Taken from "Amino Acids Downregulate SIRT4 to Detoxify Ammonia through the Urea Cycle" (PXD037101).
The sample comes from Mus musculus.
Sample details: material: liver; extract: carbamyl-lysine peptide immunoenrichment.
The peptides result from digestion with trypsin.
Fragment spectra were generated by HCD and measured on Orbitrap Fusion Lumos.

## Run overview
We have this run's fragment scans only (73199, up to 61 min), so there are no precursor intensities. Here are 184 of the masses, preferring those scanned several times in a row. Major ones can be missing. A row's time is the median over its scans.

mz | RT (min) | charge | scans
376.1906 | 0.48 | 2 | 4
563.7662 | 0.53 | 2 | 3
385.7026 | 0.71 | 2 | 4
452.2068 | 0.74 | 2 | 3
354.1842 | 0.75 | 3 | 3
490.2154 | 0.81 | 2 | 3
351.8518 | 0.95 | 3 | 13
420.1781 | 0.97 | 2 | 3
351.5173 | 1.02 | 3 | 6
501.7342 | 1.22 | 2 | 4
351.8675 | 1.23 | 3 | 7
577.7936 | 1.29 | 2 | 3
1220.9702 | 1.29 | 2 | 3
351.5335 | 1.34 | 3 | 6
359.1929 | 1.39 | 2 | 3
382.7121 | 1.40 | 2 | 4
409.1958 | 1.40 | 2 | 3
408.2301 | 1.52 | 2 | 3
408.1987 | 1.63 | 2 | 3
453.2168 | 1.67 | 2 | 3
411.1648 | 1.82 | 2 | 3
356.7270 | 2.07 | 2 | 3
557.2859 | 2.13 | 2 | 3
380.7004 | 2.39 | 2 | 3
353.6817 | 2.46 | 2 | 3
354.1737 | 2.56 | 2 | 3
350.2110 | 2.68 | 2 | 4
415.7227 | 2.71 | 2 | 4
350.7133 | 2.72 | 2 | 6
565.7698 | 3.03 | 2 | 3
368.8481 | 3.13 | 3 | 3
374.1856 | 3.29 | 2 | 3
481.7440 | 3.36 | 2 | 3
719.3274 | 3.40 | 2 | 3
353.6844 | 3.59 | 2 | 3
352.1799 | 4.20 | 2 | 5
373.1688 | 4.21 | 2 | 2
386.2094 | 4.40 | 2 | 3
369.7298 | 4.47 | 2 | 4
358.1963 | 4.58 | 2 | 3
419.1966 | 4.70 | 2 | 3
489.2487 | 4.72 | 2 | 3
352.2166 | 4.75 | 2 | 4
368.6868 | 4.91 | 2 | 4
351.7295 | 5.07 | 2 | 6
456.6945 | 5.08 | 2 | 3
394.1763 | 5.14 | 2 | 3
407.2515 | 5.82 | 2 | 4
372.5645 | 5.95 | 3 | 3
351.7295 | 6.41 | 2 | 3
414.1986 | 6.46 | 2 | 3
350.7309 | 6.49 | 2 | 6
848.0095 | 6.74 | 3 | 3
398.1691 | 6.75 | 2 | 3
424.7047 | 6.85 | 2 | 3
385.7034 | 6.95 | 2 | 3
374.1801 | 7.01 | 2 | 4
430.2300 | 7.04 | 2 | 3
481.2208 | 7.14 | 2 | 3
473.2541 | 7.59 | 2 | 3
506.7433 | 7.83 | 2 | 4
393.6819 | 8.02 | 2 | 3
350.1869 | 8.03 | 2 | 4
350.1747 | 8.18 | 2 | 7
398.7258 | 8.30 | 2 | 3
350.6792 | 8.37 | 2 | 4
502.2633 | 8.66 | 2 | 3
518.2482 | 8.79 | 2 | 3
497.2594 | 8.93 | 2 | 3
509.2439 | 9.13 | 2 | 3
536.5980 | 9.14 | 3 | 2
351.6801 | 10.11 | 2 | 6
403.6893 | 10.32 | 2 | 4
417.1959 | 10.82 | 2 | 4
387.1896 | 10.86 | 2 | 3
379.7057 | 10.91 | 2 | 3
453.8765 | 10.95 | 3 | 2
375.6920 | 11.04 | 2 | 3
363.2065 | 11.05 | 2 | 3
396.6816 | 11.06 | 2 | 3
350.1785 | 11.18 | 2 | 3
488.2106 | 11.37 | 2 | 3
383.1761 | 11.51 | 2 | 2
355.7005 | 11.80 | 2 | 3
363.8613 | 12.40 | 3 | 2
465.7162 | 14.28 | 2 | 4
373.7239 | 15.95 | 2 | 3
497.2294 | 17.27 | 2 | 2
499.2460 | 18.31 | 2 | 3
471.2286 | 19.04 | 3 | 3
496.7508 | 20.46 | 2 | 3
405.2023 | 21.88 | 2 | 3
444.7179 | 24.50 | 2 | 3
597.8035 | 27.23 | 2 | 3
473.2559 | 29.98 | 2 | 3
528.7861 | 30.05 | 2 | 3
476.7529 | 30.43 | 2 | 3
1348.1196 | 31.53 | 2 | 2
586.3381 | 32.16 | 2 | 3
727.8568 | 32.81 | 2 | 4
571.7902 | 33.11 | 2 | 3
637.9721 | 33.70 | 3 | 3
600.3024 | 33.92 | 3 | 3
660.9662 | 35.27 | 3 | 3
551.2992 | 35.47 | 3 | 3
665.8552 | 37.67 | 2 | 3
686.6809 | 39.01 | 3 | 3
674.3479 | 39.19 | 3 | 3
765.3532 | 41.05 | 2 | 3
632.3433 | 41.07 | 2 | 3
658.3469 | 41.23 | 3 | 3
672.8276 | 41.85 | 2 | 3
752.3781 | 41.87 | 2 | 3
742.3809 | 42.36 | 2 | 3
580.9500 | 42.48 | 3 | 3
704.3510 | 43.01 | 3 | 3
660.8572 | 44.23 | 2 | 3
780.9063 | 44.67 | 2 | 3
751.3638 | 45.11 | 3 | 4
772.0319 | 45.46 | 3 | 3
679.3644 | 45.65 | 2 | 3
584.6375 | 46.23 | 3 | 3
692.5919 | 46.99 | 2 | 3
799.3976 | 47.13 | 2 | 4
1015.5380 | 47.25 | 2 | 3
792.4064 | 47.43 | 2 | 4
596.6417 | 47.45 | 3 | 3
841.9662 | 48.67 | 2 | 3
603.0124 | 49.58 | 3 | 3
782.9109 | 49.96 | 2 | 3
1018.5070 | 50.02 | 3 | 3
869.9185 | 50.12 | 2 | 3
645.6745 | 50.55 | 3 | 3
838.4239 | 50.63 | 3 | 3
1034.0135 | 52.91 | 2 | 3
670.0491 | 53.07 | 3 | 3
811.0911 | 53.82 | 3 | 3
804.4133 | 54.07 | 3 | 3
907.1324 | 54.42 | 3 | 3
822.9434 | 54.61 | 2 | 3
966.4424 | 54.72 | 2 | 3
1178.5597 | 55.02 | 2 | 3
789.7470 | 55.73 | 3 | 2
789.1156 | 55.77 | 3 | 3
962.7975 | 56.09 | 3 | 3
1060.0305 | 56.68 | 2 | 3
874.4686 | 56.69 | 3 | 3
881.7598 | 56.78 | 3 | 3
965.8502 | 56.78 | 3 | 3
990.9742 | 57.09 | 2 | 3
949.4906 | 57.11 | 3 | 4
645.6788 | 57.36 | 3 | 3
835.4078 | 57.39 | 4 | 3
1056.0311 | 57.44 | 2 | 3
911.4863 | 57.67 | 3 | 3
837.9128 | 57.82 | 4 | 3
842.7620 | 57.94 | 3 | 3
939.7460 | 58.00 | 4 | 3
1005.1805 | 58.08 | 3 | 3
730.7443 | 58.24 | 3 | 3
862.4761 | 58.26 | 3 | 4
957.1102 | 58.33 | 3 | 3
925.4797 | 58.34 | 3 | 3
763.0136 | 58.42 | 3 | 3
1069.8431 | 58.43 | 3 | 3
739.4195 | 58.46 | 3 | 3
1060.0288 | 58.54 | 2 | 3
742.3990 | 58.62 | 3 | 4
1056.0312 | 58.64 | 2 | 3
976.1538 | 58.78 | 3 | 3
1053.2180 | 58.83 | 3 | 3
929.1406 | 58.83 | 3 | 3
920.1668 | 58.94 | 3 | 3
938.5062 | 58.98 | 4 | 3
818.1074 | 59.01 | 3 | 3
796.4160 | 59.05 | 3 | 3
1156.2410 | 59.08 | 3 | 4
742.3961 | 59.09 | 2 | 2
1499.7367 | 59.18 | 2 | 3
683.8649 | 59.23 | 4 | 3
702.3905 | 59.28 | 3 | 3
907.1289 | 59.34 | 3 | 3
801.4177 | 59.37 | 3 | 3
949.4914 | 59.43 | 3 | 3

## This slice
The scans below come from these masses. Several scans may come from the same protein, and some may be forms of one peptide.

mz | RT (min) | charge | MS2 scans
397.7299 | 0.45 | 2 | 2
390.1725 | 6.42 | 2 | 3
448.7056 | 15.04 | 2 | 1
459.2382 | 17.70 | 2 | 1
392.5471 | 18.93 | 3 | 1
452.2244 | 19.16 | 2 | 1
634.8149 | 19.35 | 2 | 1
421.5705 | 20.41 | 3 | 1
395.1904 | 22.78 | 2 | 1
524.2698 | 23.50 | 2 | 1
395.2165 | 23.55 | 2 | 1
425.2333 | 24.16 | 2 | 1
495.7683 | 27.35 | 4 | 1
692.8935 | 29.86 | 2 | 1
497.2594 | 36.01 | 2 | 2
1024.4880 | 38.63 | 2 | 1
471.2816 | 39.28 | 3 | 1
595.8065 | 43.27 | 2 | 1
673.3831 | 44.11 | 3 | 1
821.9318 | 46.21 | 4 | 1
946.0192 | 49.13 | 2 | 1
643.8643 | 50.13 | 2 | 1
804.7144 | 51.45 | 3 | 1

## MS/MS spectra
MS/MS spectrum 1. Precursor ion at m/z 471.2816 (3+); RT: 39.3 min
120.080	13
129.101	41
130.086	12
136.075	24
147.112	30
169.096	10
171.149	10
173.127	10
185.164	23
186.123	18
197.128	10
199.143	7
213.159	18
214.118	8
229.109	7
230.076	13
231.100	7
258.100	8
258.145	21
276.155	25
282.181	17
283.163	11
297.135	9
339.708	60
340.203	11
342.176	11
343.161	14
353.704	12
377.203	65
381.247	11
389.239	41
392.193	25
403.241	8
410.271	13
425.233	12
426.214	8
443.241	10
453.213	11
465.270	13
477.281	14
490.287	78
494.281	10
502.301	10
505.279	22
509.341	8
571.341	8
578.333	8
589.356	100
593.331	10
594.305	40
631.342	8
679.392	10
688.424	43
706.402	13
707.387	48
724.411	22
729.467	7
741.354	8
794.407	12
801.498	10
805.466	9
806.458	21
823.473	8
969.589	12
What each peak is: {"y1 +K": 147.112, "y2 +E": 276.155, "y3 +T": 377.203, "y4 +L": 490.287, "y5 +V": 589.356, "y6 +V": 688.424, "y7 +L": 801.498, "y9 +PA": 969.589, "b3 +QWK": 443.241, "b6 +PAL": 724.411, "b7 +V": 823.473, "y1-H2O": 129.101, "y1-NH3": 130.086, "y2-H2O": 258.145, "y5-H2O": 571.341, "b2-H2O": 297.135, "b3-H2O": 425.233, "b3-NH3": 426.214, "b5-NH3": 594.305, "b6-H2O": 706.402, "b6-NH3": 707.387, "b6-H2O(2+)": 353.704, "b7-H2O": 805.466, "b7-NH3": 806.458, "b7-H2O(2+)": 403.241, "p-H2O(3+)": 465.270, "PA internal": 169.096, "VV-CO internal": 171.149, "LV-CO internal": 185.164, "VV internal": 199.143, "LV internal": 213.159, "PAL internal": 282.181, "PALV internal": 381.247}
Proposed peptide: QWKPALVVLTEK 99%
Source protein: Beta-1-syntrophin (Sntb1, Q99L88)

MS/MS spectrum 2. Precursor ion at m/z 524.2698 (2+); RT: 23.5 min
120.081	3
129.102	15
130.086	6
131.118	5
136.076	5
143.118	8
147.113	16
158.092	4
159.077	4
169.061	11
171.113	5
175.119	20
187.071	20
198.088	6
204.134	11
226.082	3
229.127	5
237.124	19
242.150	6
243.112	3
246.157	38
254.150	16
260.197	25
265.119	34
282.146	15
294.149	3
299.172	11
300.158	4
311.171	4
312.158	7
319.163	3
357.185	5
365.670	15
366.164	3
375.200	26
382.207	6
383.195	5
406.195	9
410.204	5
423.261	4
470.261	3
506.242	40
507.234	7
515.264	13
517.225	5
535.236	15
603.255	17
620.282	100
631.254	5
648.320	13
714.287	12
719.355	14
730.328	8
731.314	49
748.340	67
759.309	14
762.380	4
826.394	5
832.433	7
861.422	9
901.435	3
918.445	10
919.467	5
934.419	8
What each peak is: {"y1 +K": 147.113, "y2 +G": 204.134, "y3 +D": 319.163, "y4 +S": 406.195, "y5 +E": 535.236, "y6 +I": 648.320, "y7 +A": 719.355, "y8 +L": 832.433, "y9 +S": 919.467, "b9": 901.435, "y1-H2O": 129.102, "y1-NH3": 130.086, "y5-H2O": 517.225, "b2-H2O": 198.088, "b3-H2O": 311.171, "b3-NH3": 312.158, "b4-H2O": 382.207, "b4-NH3": 383.195, "b8-H2O": 826.394, "p-H2O(2+)": 515.264}
Proposed peptide: QSLAIESDGK 99%
Source protein: Phosphatidylcholine transfer protein (Pctp, P53808)
Apparently also in the isolation window: EGLQNMEAR, charge 2, m/z 524.25; its peaks: y1 175.119, b2 187.071, y2 246.157, y3 375.200, y4 506.242, y5 620.282, y6 748.340, y7 861.422, y8 918.445

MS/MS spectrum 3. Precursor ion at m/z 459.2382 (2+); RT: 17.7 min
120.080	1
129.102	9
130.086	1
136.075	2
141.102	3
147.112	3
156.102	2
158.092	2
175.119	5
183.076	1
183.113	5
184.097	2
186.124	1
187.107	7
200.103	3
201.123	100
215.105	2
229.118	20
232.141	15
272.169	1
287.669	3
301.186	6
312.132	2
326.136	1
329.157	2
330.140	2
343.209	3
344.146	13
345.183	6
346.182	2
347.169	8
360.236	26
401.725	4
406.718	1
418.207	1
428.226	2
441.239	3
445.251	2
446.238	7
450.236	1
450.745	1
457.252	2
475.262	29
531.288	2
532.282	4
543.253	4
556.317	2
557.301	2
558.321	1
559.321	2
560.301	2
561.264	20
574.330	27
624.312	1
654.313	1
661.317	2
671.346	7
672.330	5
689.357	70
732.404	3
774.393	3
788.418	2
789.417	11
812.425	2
What each peak is: {"y1 +K": 147.112, "y3 +GR": 360.236, "y4 +D": 475.262, "y5 +V": 574.330, "y5(2+)": 287.669, "y6 +D": 689.357, "y6(2+)": 345.183, "y7(2+) +L": 401.725, "b2 +DL": 229.118, "b3 +D": 344.146, "y1-H2O": 129.102, "y1-NH3": 130.086, "y3-NH3": 343.209, "y4-H2O": 457.252, "y5-H2O": 556.317, "y5-NH3": 557.301, "y6-H2O": 671.346, "y6-NH3": 672.330, "b3-H2O": 326.136, "a2": 201.123, "p-H2O(2+)": 450.236, "DV-CO internal": 187.107, "DV internal": 215.105, "DGR internal": 329.157, "VDGR internal": 428.226}
Proposed peptide: DLDVDGRK 99%
Source protein: a variant or close relative of Phosphatidylcholine transfer protein (Pctp, P53808)

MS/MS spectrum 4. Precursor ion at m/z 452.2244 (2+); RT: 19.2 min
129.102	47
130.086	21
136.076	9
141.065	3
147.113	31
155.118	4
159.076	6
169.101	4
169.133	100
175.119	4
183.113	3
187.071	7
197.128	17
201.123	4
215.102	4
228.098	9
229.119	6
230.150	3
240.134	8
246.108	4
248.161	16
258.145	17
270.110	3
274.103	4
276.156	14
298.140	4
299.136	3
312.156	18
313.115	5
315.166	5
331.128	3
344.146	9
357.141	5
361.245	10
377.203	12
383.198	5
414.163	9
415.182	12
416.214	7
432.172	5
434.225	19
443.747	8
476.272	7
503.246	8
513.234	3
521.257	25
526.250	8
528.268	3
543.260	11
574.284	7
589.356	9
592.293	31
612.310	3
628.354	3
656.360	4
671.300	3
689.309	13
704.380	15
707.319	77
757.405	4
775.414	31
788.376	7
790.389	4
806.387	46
What each peak is: {"y1 +K": 147.113, "y2 +E": 276.156, "y3 +T": 377.203, "y4 +G": 434.225, "y5 +S": 521.257, "y6 +A": 592.293, "y7 +D": 707.319, "y8 +V": 806.387, "b2 +PV": 197.128, "b3 +D": 312.156, "y1-H2O": 129.102, "y1-NH3": 130.086, "y2-H2O": 258.145, "y4-H2O": 416.214, "y5-H2O": 503.246, "y6-H2O": 574.284, "y7-H2O": 689.309, "y8-H2O": 788.376, "a2": 169.133, "AS-H2O internal": 141.065, "AS internal": 159.076, "DA internal": 187.071, "VD internal": 215.102, "SGT-H2O internal": 228.098, "SGT internal": 246.108, "DAS internal": 274.103, "DASG internal": 331.128}
Proposed peptide: PVDASGTEK 99%
Source protein: 4-trimethylaminobutyraldehyde dehydrogenase (Aldh9a1, Q9JLJ2)

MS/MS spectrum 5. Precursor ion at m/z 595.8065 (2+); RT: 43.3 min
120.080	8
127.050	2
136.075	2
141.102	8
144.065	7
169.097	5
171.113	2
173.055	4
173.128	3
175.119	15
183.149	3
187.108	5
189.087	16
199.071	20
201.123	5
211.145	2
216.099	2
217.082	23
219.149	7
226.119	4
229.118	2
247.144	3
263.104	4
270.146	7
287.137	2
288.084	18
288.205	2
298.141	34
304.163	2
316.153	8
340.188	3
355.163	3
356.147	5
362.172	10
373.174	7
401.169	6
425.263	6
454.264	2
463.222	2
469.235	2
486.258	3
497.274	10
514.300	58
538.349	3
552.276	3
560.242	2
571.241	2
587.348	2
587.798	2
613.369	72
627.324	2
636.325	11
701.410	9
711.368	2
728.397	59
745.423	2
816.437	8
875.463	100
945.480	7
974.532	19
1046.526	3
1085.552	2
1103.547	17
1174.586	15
What each peak is: {"y1 +R": 175.119, "y2 +E": 304.163, "y4 +PI": 514.300, "y5 +V": 613.369, "y6 +D": 728.397, "y7 +F": 875.463, "y8 +V": 974.532, "b2 +DT": 217.082, "b3 +V": 316.153, "b4 +F": 463.222, "y2-NH3": 287.137, "y4-NH3": 497.274, "y6-NH3": 711.368, "b2-H2O": 199.071, "b3-H2O": 298.141, "b5-H2O": 560.242, "a2": 189.087, "TV-CO internal": 173.128, "PI-CO internal": 183.149, "TV internal": 201.123, "PI internal": 211.145, "VF-CO internal": 219.149, "VF internal": 247.144, "FD internal": 263.104, "PIE internal": 340.188, "VFD internal": 362.172, "immonium F": 120.080}
Proposed peptide: DTVFDVPIER 99%
Source protein: Gamma-butyrobetaine dioxygenase (Bbox1, Q924Y0)

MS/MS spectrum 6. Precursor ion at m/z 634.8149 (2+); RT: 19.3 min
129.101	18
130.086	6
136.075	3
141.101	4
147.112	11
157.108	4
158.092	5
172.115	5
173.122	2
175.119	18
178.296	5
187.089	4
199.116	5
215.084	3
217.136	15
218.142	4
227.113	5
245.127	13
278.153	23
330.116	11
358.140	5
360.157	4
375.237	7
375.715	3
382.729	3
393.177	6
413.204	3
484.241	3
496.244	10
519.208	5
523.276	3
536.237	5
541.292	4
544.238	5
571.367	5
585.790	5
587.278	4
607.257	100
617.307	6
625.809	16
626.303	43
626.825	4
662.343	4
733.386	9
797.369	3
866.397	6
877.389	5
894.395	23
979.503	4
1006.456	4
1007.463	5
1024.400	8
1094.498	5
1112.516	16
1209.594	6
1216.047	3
What each peak is: {"y1 +R": 175.119, "y3 +IS": 375.237, "y6 +GTE": 662.343, "y7 +A": 733.386, "y10 +SYE": 1112.516, "b4": 536.237, "b8": 894.395, "b9 +I": 1007.463, "b10 +S": 1094.498, "y1-H2O": 157.108, "y1-NH3": 158.092, "y2-NH3": 245.127, "b2-NH3": 227.113, "b4-NH3": 519.208, "a8": 866.397, "p-H2O(2+)": 625.809, "p-NH3(2+)": 626.303, "immonium Y": 136.075}
Proposed peptide: RSYEAGTEISR 99%
Source protein: Gamma-butyrobetaine dioxygenase (Bbox1, Q924Y0)

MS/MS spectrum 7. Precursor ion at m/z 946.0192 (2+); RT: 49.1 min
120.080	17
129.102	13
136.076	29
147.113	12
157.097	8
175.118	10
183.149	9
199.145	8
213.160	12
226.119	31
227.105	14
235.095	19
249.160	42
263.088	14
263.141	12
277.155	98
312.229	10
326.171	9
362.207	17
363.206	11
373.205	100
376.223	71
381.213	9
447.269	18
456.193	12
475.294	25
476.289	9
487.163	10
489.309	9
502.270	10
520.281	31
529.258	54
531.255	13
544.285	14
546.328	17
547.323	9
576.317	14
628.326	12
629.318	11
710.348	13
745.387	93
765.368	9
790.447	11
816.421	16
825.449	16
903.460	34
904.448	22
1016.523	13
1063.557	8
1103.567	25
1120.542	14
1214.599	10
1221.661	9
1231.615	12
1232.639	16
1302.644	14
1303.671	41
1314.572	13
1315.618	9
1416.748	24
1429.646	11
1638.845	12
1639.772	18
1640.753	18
What each peak is: {"y1 +K": 147.113, "y3 +PE": 373.205, "y4 +F": 520.281, "y6 +PQ": 745.387, "y7 +A": 816.421, "y8 +S": 903.460, "y9 +I": 1016.523, "y10 +S": 1103.567, "y11 +Q[Deamidated]": 1232.639, "y12 +A": 1303.671, "y13 +L": 1416.748, "b2 +IY": 277.155, "b3 +V": 376.223, "b4 +V": 475.294, "y1-H2O": 129.102, "y4-H2O": 502.270, "y11-H2O": 1214.599, "a2": 249.160, "VV internal": 199.145, "VL internal": 213.160, "PQ internal": 226.119, "PE internal": 227.105, "YV internal": 263.141, "VVL internal": 312.229, "YVV internal": 362.207, "immonium F": 120.080, "immonium Y": 136.076}
Proposed peptide: IYVVLAQ[Deamidated]SISAPQFPEK 90%
Source protein: Phosphatidylcholine transfer protein (Pctp, P53808)

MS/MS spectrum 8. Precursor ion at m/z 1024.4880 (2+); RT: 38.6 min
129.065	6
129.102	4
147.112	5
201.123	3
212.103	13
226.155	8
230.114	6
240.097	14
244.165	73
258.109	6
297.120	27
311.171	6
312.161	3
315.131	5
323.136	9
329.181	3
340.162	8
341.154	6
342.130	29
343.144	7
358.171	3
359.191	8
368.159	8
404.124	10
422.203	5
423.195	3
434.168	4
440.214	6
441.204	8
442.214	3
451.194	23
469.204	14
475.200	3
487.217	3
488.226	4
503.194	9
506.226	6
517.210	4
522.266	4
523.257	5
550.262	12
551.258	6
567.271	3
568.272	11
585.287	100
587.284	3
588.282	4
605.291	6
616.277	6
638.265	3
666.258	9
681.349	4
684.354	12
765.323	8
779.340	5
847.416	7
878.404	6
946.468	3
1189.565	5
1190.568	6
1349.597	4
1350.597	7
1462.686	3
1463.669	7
What each peak is: {"y1 +K": 147.112, "y2 +P": 244.165, "y3 +D": 359.191, "y4 +E": 488.226, "y5 +P": 585.287, "y6 +V": 684.354, "y7 +Y": 847.416, "y11": 1189.565, "y12 +C[Carbamidomethyl]": 1349.597, "y13 +L": 1462.686, "b2 +EQ": 258.109, "b3 +G": 315.131, "b5 +AT": 487.217, "b14": 1463.669, "y1-H2O": 129.102, "y2-H2O": 226.155, "y5-H2O": 567.271, "b2-H2O": 240.097, "b3-H2O": 297.120, "b4-H2O": 368.159, "b5-H2O": 469.204, "b6-H2O": 568.272, "b7-H2O": 681.349, "a2": 230.114, "GA internal": 129.065, "TV internal": 201.123, "GATV internal": 329.181, "PED internal": 342.130, "QGAT internal": 358.171, "C[Carbamidomethyl]GGE internal": 404.124, "y11+i": 1190.568, "y12+i": 1350.597}
Proposed peptide: EQGATVLC[Carbamidomethyl]GGEVYVPEDPK 99%
Source protein: 4-trimethylaminobutyraldehyde dehydrogenase (Aldh9a1, Q9JLJ2)

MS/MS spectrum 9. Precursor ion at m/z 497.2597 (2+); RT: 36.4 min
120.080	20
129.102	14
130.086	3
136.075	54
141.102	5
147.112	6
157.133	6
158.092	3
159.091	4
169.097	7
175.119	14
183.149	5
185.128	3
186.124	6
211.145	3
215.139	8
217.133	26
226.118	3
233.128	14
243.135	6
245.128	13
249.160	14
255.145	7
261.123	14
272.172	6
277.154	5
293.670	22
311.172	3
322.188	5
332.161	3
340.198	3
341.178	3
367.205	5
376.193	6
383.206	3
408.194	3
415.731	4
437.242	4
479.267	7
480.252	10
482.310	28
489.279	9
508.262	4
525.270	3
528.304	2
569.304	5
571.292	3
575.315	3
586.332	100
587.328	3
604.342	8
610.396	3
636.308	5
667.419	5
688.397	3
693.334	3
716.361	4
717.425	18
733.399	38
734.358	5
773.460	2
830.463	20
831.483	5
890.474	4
What each peak is: {"y1 +R": 175.119, "y3 +SN": 376.193, "y4 +L": 489.279, "y5 +P": 586.332, "y5(2+)": 293.670, "y6 +F": 733.399, "y6(2+)": 367.205, "y7 +P": 830.463, "y7(2+)": 415.731, "b2 +YP": 261.123, "b3 +F": 408.194, "y1-NH3": 158.092, "y5-NH3": 569.304, "a2": 233.128, "PL-CO internal": 183.149, "PL internal": 211.145, "PF-CO internal": 217.133, "PF internal": 245.128, "immonium F": 120.080, "immonium Y": 136.075}
Proposed peptide: YPFPLSNR 99%
Source protein: Phosphatidylcholine transfer protein (Pctp, P53808)

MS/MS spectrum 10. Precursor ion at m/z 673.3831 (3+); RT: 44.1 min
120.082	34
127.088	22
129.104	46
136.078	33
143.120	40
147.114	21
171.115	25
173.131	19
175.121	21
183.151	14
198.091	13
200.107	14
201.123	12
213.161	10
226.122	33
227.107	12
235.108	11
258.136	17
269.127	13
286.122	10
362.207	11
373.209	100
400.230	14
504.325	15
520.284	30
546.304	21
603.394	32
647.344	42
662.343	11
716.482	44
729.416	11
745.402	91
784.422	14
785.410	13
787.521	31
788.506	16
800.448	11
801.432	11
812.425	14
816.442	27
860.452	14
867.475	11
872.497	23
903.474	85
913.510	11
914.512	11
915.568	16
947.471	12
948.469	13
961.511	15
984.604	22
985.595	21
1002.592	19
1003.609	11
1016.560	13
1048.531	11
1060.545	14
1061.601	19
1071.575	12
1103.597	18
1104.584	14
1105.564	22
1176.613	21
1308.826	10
Against scan 7, this peptide measures about 127.10 Da heavier. Shared peaks include that scan's y1, y3, y4, y6 and y8.
What each peak is: {"y1 +K": 147.114, "y3 +PE": 373.209, "y4 +F": 520.284, "y6 +PQ": 745.402, "y7 +A": 816.442, "y8 +S": 903.474, "y9 +I": 1016.560, "y10 +S": 1103.597, "b4": 504.325, "b5 +V": 603.394, "b6 +L": 716.482, "b7 +A": 787.521, "b8 +Q": 915.568, "b9 +S": 1002.592, "y1-H2O": 129.104, "b9-H2O": 984.604, "b9-NH3": 985.595, "AQ internal": 200.107, "VL internal": 213.161, "PQ internal": 226.122, "PE internal": 227.107, "immonium F": 120.082, "immonium Y": 136.078}
Proposed peptide: KIYVVLAQSISAPQFPEK 99%
Source protein: Phosphatidylcholine transfer protein (Pctp, P53808)

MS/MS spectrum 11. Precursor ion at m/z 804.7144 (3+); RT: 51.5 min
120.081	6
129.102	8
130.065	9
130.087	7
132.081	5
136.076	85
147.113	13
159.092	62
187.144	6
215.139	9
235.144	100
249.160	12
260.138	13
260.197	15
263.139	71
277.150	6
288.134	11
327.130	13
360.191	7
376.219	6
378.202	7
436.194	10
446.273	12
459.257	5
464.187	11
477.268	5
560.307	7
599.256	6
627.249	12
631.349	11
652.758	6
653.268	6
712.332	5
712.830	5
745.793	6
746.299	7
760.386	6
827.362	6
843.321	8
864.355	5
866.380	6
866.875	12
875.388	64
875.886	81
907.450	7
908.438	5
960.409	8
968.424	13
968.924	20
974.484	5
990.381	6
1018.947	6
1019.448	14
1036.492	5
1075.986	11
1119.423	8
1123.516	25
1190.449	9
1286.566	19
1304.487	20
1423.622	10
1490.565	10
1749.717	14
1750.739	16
What each peak is: {"y1 +K": 147.113, "y2 +L": 260.197, "y3 +W": 446.273, "y4 +N": 560.307, "y5 +A": 631.349, "y6 +E": 760.386, "y7 +F": 907.450, "y8 +E": 1036.492, "y9 +S": 1123.516, "y10 +Y": 1286.566, "y11 +H": 1423.622, "y11(2+)": 712.332, "y14(2+) +PND": 875.388, "y15(2+) +W": 968.424, "y16(2+) +T": 1018.947, "b2 +VY": 263.139, "b3 +I": 376.219, "b4 +T": 477.268, "y1-H2O": 129.102, "y1-NH3": 130.087, "y14-H2O(2+)": 866.380, "y14-NH3(2+)": 866.875, "b4-H2O": 459.257, "a2": 235.144, "TW-CO internal": 260.138, "YI internal": 277.150, "TW internal": 288.134, "PNDH internal": 464.187, "PNDHY internal": 627.249, "immonium F": 120.081, "immonium Y": 136.076, "immonium W": 159.092, "y11(2+)+i": 712.830, "y14(2+)+i": 875.886, "y15(2+)+i": 968.924}
Proposed peptide: VYITWPNDHYSEFEANWLK 99%
Source protein: Gamma-butyrobetaine dioxygenase (Bbox1, Q924Y0)

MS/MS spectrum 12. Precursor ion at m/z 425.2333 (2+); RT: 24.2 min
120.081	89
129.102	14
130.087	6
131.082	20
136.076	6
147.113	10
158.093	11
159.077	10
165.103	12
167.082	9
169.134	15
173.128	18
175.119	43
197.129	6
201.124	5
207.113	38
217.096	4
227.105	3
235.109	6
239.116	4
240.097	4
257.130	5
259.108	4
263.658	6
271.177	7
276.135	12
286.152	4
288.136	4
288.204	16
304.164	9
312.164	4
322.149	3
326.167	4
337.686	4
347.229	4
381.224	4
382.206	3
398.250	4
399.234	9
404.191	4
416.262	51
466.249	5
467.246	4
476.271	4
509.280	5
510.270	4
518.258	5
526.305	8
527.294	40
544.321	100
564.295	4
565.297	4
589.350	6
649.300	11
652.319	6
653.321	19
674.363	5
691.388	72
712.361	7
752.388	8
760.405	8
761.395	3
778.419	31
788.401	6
What each peak is: {"y1 +R": 175.119, "y2 +L": 288.204, "y3 +Q": 416.262, "y4 +Q": 544.321, "y5 +F": 691.388, "y6 +S": 778.419, "b2 +AS": 159.077, "y1-NH3": 158.093, "y2-NH3": 271.177, "y3-H2O": 398.250, "y3-NH3": 399.234, "y4-NH3": 527.294, "y5-NH3": 674.363, "y5-NH3(2+)": 337.686, "y6-H2O": 760.405, "y6-NH3": 761.395, "b3-H2O": 288.136, "a2": 131.082, "SF-CO internal": 207.113, "SF-H2O internal": 217.096, "SF internal": 235.109, "FQ internal": 276.135, "FQQ internal": 404.191, "immonium F": 120.081}
Proposed peptide: ASFQQLR 99%
Source protein: Kynurenine formamidase (Afmid, Q8K4H1)

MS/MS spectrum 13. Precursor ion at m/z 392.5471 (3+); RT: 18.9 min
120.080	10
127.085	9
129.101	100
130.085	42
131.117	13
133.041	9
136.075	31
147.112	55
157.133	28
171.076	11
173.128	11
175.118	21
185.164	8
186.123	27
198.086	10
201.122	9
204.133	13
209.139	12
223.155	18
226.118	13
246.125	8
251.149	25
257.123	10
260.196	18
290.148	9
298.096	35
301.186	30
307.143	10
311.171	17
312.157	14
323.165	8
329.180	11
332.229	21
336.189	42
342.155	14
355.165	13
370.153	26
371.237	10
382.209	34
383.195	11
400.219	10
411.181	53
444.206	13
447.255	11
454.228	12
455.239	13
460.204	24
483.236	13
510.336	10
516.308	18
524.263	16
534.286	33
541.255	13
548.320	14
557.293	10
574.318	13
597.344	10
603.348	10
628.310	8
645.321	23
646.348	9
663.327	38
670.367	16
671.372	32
Against scan 2, this peptide measures about 128.09 Da heavier. Shared peaks include that scan's y1. Moved by the same mass: that scan's y2 to 332.229 (y3 here), y3 to 447.255 (y4 here), y4 to 534.286 (y5 here), y5 to 663.327 (y6 here).
What each peak is: {"y1 +K": 147.112, "y3 +GK": 332.229, "y4 +D": 447.255, "y5 +S": 534.286, "y6 +E": 663.327, "b3 +QSL": 329.180, "b4 +A": 400.219, "y1-H2O": 129.101, "y1-NH3": 130.085, "y6-H2O": 645.321, "y6-H2O(2+)": 323.165, "b2-H2O": 198.086, "b3-H2O": 311.171, "b3-NH3": 312.157, "b4-H2O": 382.209, "b4-NH3": 383.195, "a3": 301.186}
Proposed peptide: QSLAIESDGKK 99%
Source protein: Phosphatidylcholine transfer protein (Pctp, P53808)

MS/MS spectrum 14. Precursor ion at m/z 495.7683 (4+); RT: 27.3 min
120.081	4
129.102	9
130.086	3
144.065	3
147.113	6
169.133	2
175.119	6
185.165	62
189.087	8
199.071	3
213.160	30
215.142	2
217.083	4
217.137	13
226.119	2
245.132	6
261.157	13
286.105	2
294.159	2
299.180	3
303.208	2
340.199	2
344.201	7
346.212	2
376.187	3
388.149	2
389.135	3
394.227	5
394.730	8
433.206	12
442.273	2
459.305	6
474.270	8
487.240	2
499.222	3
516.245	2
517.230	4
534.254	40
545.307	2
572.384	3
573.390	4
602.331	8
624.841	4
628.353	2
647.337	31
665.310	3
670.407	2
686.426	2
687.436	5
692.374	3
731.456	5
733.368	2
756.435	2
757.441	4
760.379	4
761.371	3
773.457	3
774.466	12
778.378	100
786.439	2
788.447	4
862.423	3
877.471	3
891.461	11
What each peak is: none made
Proposed peptide: not identified

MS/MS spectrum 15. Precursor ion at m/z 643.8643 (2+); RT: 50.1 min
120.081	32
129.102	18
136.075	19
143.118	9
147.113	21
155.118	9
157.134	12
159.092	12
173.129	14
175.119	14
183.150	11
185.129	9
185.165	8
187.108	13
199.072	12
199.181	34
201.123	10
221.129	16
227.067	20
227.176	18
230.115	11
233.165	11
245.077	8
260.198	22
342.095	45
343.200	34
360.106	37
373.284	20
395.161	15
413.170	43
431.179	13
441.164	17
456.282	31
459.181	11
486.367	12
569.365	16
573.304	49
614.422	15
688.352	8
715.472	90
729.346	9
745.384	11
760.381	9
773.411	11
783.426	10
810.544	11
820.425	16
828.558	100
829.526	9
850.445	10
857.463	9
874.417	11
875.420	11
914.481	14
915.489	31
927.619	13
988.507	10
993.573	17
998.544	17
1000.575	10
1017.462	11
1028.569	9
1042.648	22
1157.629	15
What each peak is: {"y1 +K": 147.113, "y2 +L": 260.198, "y3 +I": 373.284, "y4 +I": 486.367, "y5 +Q": 614.422, "y6 +T": 715.472, "y7 +L": 828.558, "y8 +V": 927.619, "y9 +D": 1042.648, "b2 +ED": 245.077, "b3 +D": 360.106, "b4 +V": 459.181, "y1-H2O": 129.102, "y7-H2O": 810.544, "b2-H2O": 227.067, "b3-H2O": 342.095, "b4-H2O": 441.164, "a4": 431.179, "LTQ internal": 343.200, "LTQI internal": 456.282}
Proposed peptide: EDDVLTQIILK 99%
Source protein: Kynurenine formamidase (Afmid, Q8K4H1)

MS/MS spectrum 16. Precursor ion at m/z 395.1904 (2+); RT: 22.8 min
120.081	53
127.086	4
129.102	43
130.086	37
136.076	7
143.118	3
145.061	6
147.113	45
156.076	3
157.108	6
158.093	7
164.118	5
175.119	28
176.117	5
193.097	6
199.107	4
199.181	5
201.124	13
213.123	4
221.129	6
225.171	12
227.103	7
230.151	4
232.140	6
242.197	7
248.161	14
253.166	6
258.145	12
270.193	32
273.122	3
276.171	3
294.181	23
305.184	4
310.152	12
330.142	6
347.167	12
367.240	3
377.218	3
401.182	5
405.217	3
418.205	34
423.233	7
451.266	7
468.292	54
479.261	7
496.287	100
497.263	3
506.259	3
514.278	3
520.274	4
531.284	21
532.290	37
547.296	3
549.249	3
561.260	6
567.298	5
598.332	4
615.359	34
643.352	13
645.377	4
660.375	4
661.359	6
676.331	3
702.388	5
Against scan 3, this peptide measures about 128.10 Da lighter. Shifted by that mass: that scan's y3 to 232.140 (y2 here), y4 to 347.167 (y3 here), y6 to 561.260 (y5 here).
What each peak is: {"y1 +R": 175.119, "y2 +G": 232.140, "y3 +D": 347.167, "y5 +DV": 561.260, "y1-H2O": 157.108, "y1-NH3": 158.093, "y3-NH3": 330.142, "a2": 201.124}
Proposed peptide: DLDVDGR 90%
Source protein: a variant or close relative of Phosphatidylcholine transfer protein (Pctp, P53808)

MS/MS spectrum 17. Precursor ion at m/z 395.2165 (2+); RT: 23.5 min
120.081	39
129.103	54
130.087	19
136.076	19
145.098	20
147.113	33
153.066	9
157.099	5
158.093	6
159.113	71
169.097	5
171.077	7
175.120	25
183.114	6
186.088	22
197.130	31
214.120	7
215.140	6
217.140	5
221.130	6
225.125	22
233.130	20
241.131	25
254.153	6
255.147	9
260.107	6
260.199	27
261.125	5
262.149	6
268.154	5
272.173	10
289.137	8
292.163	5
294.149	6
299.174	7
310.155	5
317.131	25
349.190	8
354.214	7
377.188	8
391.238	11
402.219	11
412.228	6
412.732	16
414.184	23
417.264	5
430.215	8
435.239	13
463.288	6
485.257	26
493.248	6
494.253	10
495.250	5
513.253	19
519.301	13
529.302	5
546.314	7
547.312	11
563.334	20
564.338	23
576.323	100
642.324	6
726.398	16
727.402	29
What each peak is: {"y1 +K": 147.113, "y2 +L": 260.199, "y3 +M": 391.238, "y5 +GA": 519.301, "y6 +G": 576.323, "b3 +GGV": 214.120, "y1-H2O": 129.103, "y1-NH3": 130.087, "b5-H2O": 310.155, "GGA internal": 186.088, "GAM internal": 260.107, "GGAM internal": 317.131}
Proposed peptide: GGVGGAMLK 95%
Source protein: Desmoglein-2 (Dsg2, O55111)

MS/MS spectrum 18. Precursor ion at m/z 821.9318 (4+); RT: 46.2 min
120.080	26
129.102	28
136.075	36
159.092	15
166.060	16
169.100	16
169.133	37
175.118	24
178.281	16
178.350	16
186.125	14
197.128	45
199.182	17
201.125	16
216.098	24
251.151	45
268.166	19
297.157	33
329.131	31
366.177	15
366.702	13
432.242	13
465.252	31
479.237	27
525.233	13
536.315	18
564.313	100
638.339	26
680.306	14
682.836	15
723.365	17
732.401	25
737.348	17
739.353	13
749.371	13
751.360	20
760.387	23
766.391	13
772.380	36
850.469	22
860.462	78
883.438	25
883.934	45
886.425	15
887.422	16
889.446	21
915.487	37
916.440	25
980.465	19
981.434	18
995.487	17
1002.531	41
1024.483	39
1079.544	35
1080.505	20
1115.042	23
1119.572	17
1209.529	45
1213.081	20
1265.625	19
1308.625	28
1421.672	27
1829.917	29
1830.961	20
What each peak is: {"y1 +R": 175.118, "y6": 772.380, "y10": 1209.529, "y11 +V": 1308.625, "y12 +L": 1421.672, "y16(2+)": 915.487, "y17(2+) +C[Carbamidomethyl]": 995.487, "y19(2+) +PA": 1079.544, "b2 +HL": 251.151, "b3 +D": 366.177, "b4 +V": 465.252, "b5 +V": 564.313, "b7 +PA": 732.401, "b7(2+)": 366.702, "b8 +Q": 860.462, "a5": 536.315, "VPA internal": 268.166, "PAQ internal": 297.157, "immonium F": 120.080}
Proposed peptide: HLDVVPAQPVAPAC[Carbamidomethyl]PVLVLVGQHDSPEFHR 90%
Source protein: Kynurenine formamidase (Afmid, Q8K4H1)

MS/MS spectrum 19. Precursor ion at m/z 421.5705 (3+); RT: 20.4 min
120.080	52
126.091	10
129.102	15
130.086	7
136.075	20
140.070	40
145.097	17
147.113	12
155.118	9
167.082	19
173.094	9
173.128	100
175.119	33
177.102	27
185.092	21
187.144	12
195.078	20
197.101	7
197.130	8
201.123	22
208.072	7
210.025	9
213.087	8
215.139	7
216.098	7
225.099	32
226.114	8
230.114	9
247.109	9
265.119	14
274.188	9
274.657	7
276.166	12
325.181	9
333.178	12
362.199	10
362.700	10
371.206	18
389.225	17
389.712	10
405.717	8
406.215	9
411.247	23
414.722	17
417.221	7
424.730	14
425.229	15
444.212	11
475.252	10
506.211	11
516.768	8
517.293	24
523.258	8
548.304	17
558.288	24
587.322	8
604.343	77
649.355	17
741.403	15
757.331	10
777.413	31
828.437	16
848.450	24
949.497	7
What each peak is: {"y1 +R": 175.119, "y2 +V": 274.188, "y3 +H": 411.247, "y4 +H": 548.304, "y4(2+)": 274.657, "y5 +T": 649.355, "y5(2+)": 325.181, "y7 +GA": 777.413, "y8 +A": 848.450, "y8(2+)": 424.730, "y9 +T": 949.497, "y9(2+)": 475.252, "b2 +SL": 201.123, "a2": 173.128, "TAG internal": 230.114, "y8(2+)+i": 425.229}
Proposed peptide: SLLTAGATHHVR 99%
Source protein: Desmoglein-2 (Dsg2, O55111)

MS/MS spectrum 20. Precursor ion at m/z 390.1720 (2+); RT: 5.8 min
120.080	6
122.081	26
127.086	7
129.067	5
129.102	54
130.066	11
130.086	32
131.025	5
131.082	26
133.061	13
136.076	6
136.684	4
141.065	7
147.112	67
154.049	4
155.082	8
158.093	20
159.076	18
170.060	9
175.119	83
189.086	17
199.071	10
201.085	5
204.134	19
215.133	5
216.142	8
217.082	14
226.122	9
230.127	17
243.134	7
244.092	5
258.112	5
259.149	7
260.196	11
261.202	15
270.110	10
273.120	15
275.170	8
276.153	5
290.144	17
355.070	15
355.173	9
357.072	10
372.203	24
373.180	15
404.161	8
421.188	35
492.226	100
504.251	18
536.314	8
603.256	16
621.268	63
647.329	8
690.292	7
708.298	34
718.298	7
What each peak is: {"y1 +R": 175.119, "y2 +D": 290.144, "y3 +M": 421.188, "y4 +A": 492.226, "y5 +E": 621.268, "y6 +S": 708.298, "b2 +AS": 159.076, "y1-NH3": 158.093, "y2-NH3": 273.120, "y3-NH3": 404.161, "y5-H2O": 603.256, "y6-H2O": 690.292, "b2-H2O": 141.065, "b3-H2O": 270.110, "a2": 131.082, "SE-CO internal": 189.086, "SE-H2O internal": 199.071, "EA internal": 201.085, "SE internal": 217.082}
Proposed peptide: ASEAMDR 99%
Source protein: Desmoglein-2 (Dsg2, O55111)

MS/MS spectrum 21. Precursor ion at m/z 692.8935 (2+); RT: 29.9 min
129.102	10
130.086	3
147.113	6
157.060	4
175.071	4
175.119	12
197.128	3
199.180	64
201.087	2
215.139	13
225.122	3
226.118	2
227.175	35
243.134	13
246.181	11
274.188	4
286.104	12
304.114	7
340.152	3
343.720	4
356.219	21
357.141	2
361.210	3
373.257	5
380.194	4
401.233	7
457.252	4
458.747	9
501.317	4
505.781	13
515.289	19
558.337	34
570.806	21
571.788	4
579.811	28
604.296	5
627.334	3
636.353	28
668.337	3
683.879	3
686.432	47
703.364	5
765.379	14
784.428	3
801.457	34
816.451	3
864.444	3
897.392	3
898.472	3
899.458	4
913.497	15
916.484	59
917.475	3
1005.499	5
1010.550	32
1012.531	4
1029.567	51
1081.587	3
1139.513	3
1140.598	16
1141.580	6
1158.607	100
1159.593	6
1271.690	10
What each peak is: {"y1 +R": 175.119, "y2 +V": 274.188, "y3 +V": 373.257, "y4 +Q": 501.317, "y5 +G": 558.337, "y6 +K": 686.432, "y6(2+)": 343.720, "y7 +D": 801.457, "y7(2+)": 401.233, "y8 +D": 916.484, "y8(2+)": 458.747, "y9 +L": 1029.567, "y9(2+)": 515.289, "y10 +E": 1158.607, "y10(2+)": 579.811, "y11 +I": 1271.690, "y11(2+)": 636.353, "b2 +II": 227.175, "b3 +E": 356.219, "b9": 1012.531, "y7-NH3": 784.428, "y8-H2O": 898.472, "y8-NH3": 899.458, "y10-H2O": 1140.598, "y10-NH3": 1141.580, "y10-H2O(2+)": 570.806, "a2": 199.180, "IE-CO internal": 215.139, "IE-H2O internal": 225.122, "IE internal": 243.134}
Proposed peptide: IIELDDKGQVVR 99%
Source protein: Gamma-butyrobetaine dioxygenase (Bbox1, Q924Y0)

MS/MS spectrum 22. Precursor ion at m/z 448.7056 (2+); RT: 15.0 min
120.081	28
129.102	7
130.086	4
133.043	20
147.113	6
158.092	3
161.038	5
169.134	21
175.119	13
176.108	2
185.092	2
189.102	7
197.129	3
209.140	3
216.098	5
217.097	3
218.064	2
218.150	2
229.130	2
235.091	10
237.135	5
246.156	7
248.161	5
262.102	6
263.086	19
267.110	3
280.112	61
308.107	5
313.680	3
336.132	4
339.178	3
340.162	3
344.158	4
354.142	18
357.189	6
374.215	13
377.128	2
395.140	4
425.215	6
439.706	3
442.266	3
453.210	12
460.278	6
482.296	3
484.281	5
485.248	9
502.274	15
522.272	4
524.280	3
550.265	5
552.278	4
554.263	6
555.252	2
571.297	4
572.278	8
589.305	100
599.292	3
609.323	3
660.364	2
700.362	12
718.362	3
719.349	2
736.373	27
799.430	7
What each peak is: {"y1 +R": 175.119, "y2 +A": 246.156, "y3 +Q": 374.215, "y4 +Q": 502.274, "y5 +S": 589.305, "y6 +F": 736.373, "b2 +C[Carbamidomethyl]F": 308.107, "b3 +S": 395.140, "y1-NH3": 158.092, "y2-NH3": 229.130, "y3-NH3": 357.189, "y4-NH3": 485.248, "y5-H2O": 571.297, "y5-NH3": 572.278, "y6-H2O": 718.362, "y6-NH3": 719.349, "b3-H2O": 377.128, "a1": 133.043, "a2": 280.112, "p-H2O(2+)": 439.706, "SQ internal": 216.098, "SQQ internal": 344.158, "immonium F": 120.081}
Proposed peptide: C[Carbamidomethyl]FSQQAR 99%
Source protein: Gamma-butyrobetaine dioxygenase (Bbox1, Q924Y0)

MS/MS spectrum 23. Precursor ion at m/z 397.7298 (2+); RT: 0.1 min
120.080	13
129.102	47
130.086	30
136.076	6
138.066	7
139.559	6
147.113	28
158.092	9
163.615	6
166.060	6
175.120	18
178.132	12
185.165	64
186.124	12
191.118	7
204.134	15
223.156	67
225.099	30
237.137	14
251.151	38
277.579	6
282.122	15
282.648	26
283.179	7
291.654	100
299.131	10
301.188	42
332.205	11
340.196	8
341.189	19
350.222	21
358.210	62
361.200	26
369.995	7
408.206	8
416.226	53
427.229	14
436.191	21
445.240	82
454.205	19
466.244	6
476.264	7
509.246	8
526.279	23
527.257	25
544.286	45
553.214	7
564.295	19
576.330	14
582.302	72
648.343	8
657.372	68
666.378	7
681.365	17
What each peak is: {"y1 +K": 147.113, "y2 +G": 204.134, "y3 +P": 301.188, "y4 +G": 358.210, "y5 +S": 445.240, "y6 +H": 582.302, "y6(2+)": 291.654, "y7 +V": 681.365, "y7(2+)": 341.189, "b3 +LVH": 350.222, "b7": 648.343, "y1-H2O": 129.102, "y1-NH3": 130.086, "y2-H2O": 186.124, "y3-H2O": 283.179, "y4-H2O": 340.196, "y5-H2O": 427.229, "y6-H2O": 564.295, "y6-H2O(2+)": 282.648, "b3-H2O": 332.205, "b5-H2O": 476.264, "a2": 185.165, "HS internal": 225.099, "VH internal": 237.137, "HSG internal": 282.122}
Proposed peptide: LVHSGPGK 99%
Source protein: Beta-1-syntrophin (Sntb1, Q99L88)

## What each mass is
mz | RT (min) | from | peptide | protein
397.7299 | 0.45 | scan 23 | LVHSGPGK | Sntb1
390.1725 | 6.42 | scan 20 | ASEAMDR | Dsg2
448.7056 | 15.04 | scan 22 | C[Carbamidomethyl]FSQQAR | Bbox1
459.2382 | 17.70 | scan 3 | DLDVDGRK | a variant or close relative of Pctp
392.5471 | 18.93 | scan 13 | QSLAIESDGKK | Pctp
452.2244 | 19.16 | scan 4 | PVDASGTEK | Aldh9a1
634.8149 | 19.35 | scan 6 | RSYEAGTEISR | Bbox1
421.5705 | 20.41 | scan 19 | SLLTAGATHHVR | Dsg2
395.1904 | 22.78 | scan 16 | DLDVDGR | a variant or close relative of Pctp
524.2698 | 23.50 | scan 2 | QSLAIESDGK | Pctp
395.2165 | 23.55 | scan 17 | GGVGGAMLK | Dsg2
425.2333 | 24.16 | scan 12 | ASFQQLR | Afmid
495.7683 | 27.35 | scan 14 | unknown | -
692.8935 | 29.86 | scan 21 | IIELDDKGQVVR | Bbox1
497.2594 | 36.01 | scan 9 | YPFPLSNR | Pctp
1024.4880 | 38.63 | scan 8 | EQGATVLC[Carbamidomethyl]GGEVYVPEDPK | Aldh9a1
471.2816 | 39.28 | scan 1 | QWKPALVVLTEK | Sntb1
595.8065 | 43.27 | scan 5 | DTVFDVPIER | Bbox1
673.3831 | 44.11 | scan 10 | KIYVVLAQSISAPQFPEK | Pctp
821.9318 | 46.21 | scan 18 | HLDVVPAQPVAPAC[Carbamidomethyl]PVLVLVGQHDSPEFHR | Afmid
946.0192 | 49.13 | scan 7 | IYVVLAQ[Deamidated]SISAPQFPEK | Pctp
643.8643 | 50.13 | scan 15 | EDDVLTQIILK | Afmid
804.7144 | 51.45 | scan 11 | VYITWPNDHYSEFEANWLK | Bbox1

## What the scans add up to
- Scans 1 and 23: 2 peptides of Beta-1-syntrophin (Sntb1, Q99L88). These scans cover residues 339-350 and 379-386 of its 537 residues.
- Scans 2, 3, 7, 9, 10, 13 and 16: 7 peptides of Phosphatidylcholine transfer protein (Pctp, P53808) or of its close relatives.
- Scans 4 and 8: 2 peptides of 4-trimethylaminobutyraldehyde dehydrogenase (Aldh9a1, Q9JLJ2). These scans cover residues 22-30 and 348-366 of its 494 residues.
- Scans 5, 6, 11, 21 and 22: 5 peptides of Gamma-butyrobetaine dioxygenase (Bbox1, Q924Y0). These scans cover residues 74-92, 95-101, 277-288, 297-306 and 350-360 of its 387 residues.
- Scans 12, 15 and 18: 3 peptides of Kynurenine formamidase (Afmid, Q8K4H1). These scans cover residues 224-253, 269-275 and 289-299 of its 305 residues.
- Scans 17, 19 and 20: 3 peptides of Desmoglein-2 (Dsg2, O55111). These scans cover residues 402-408, 690-698 and 729-740 of its 1122 residues.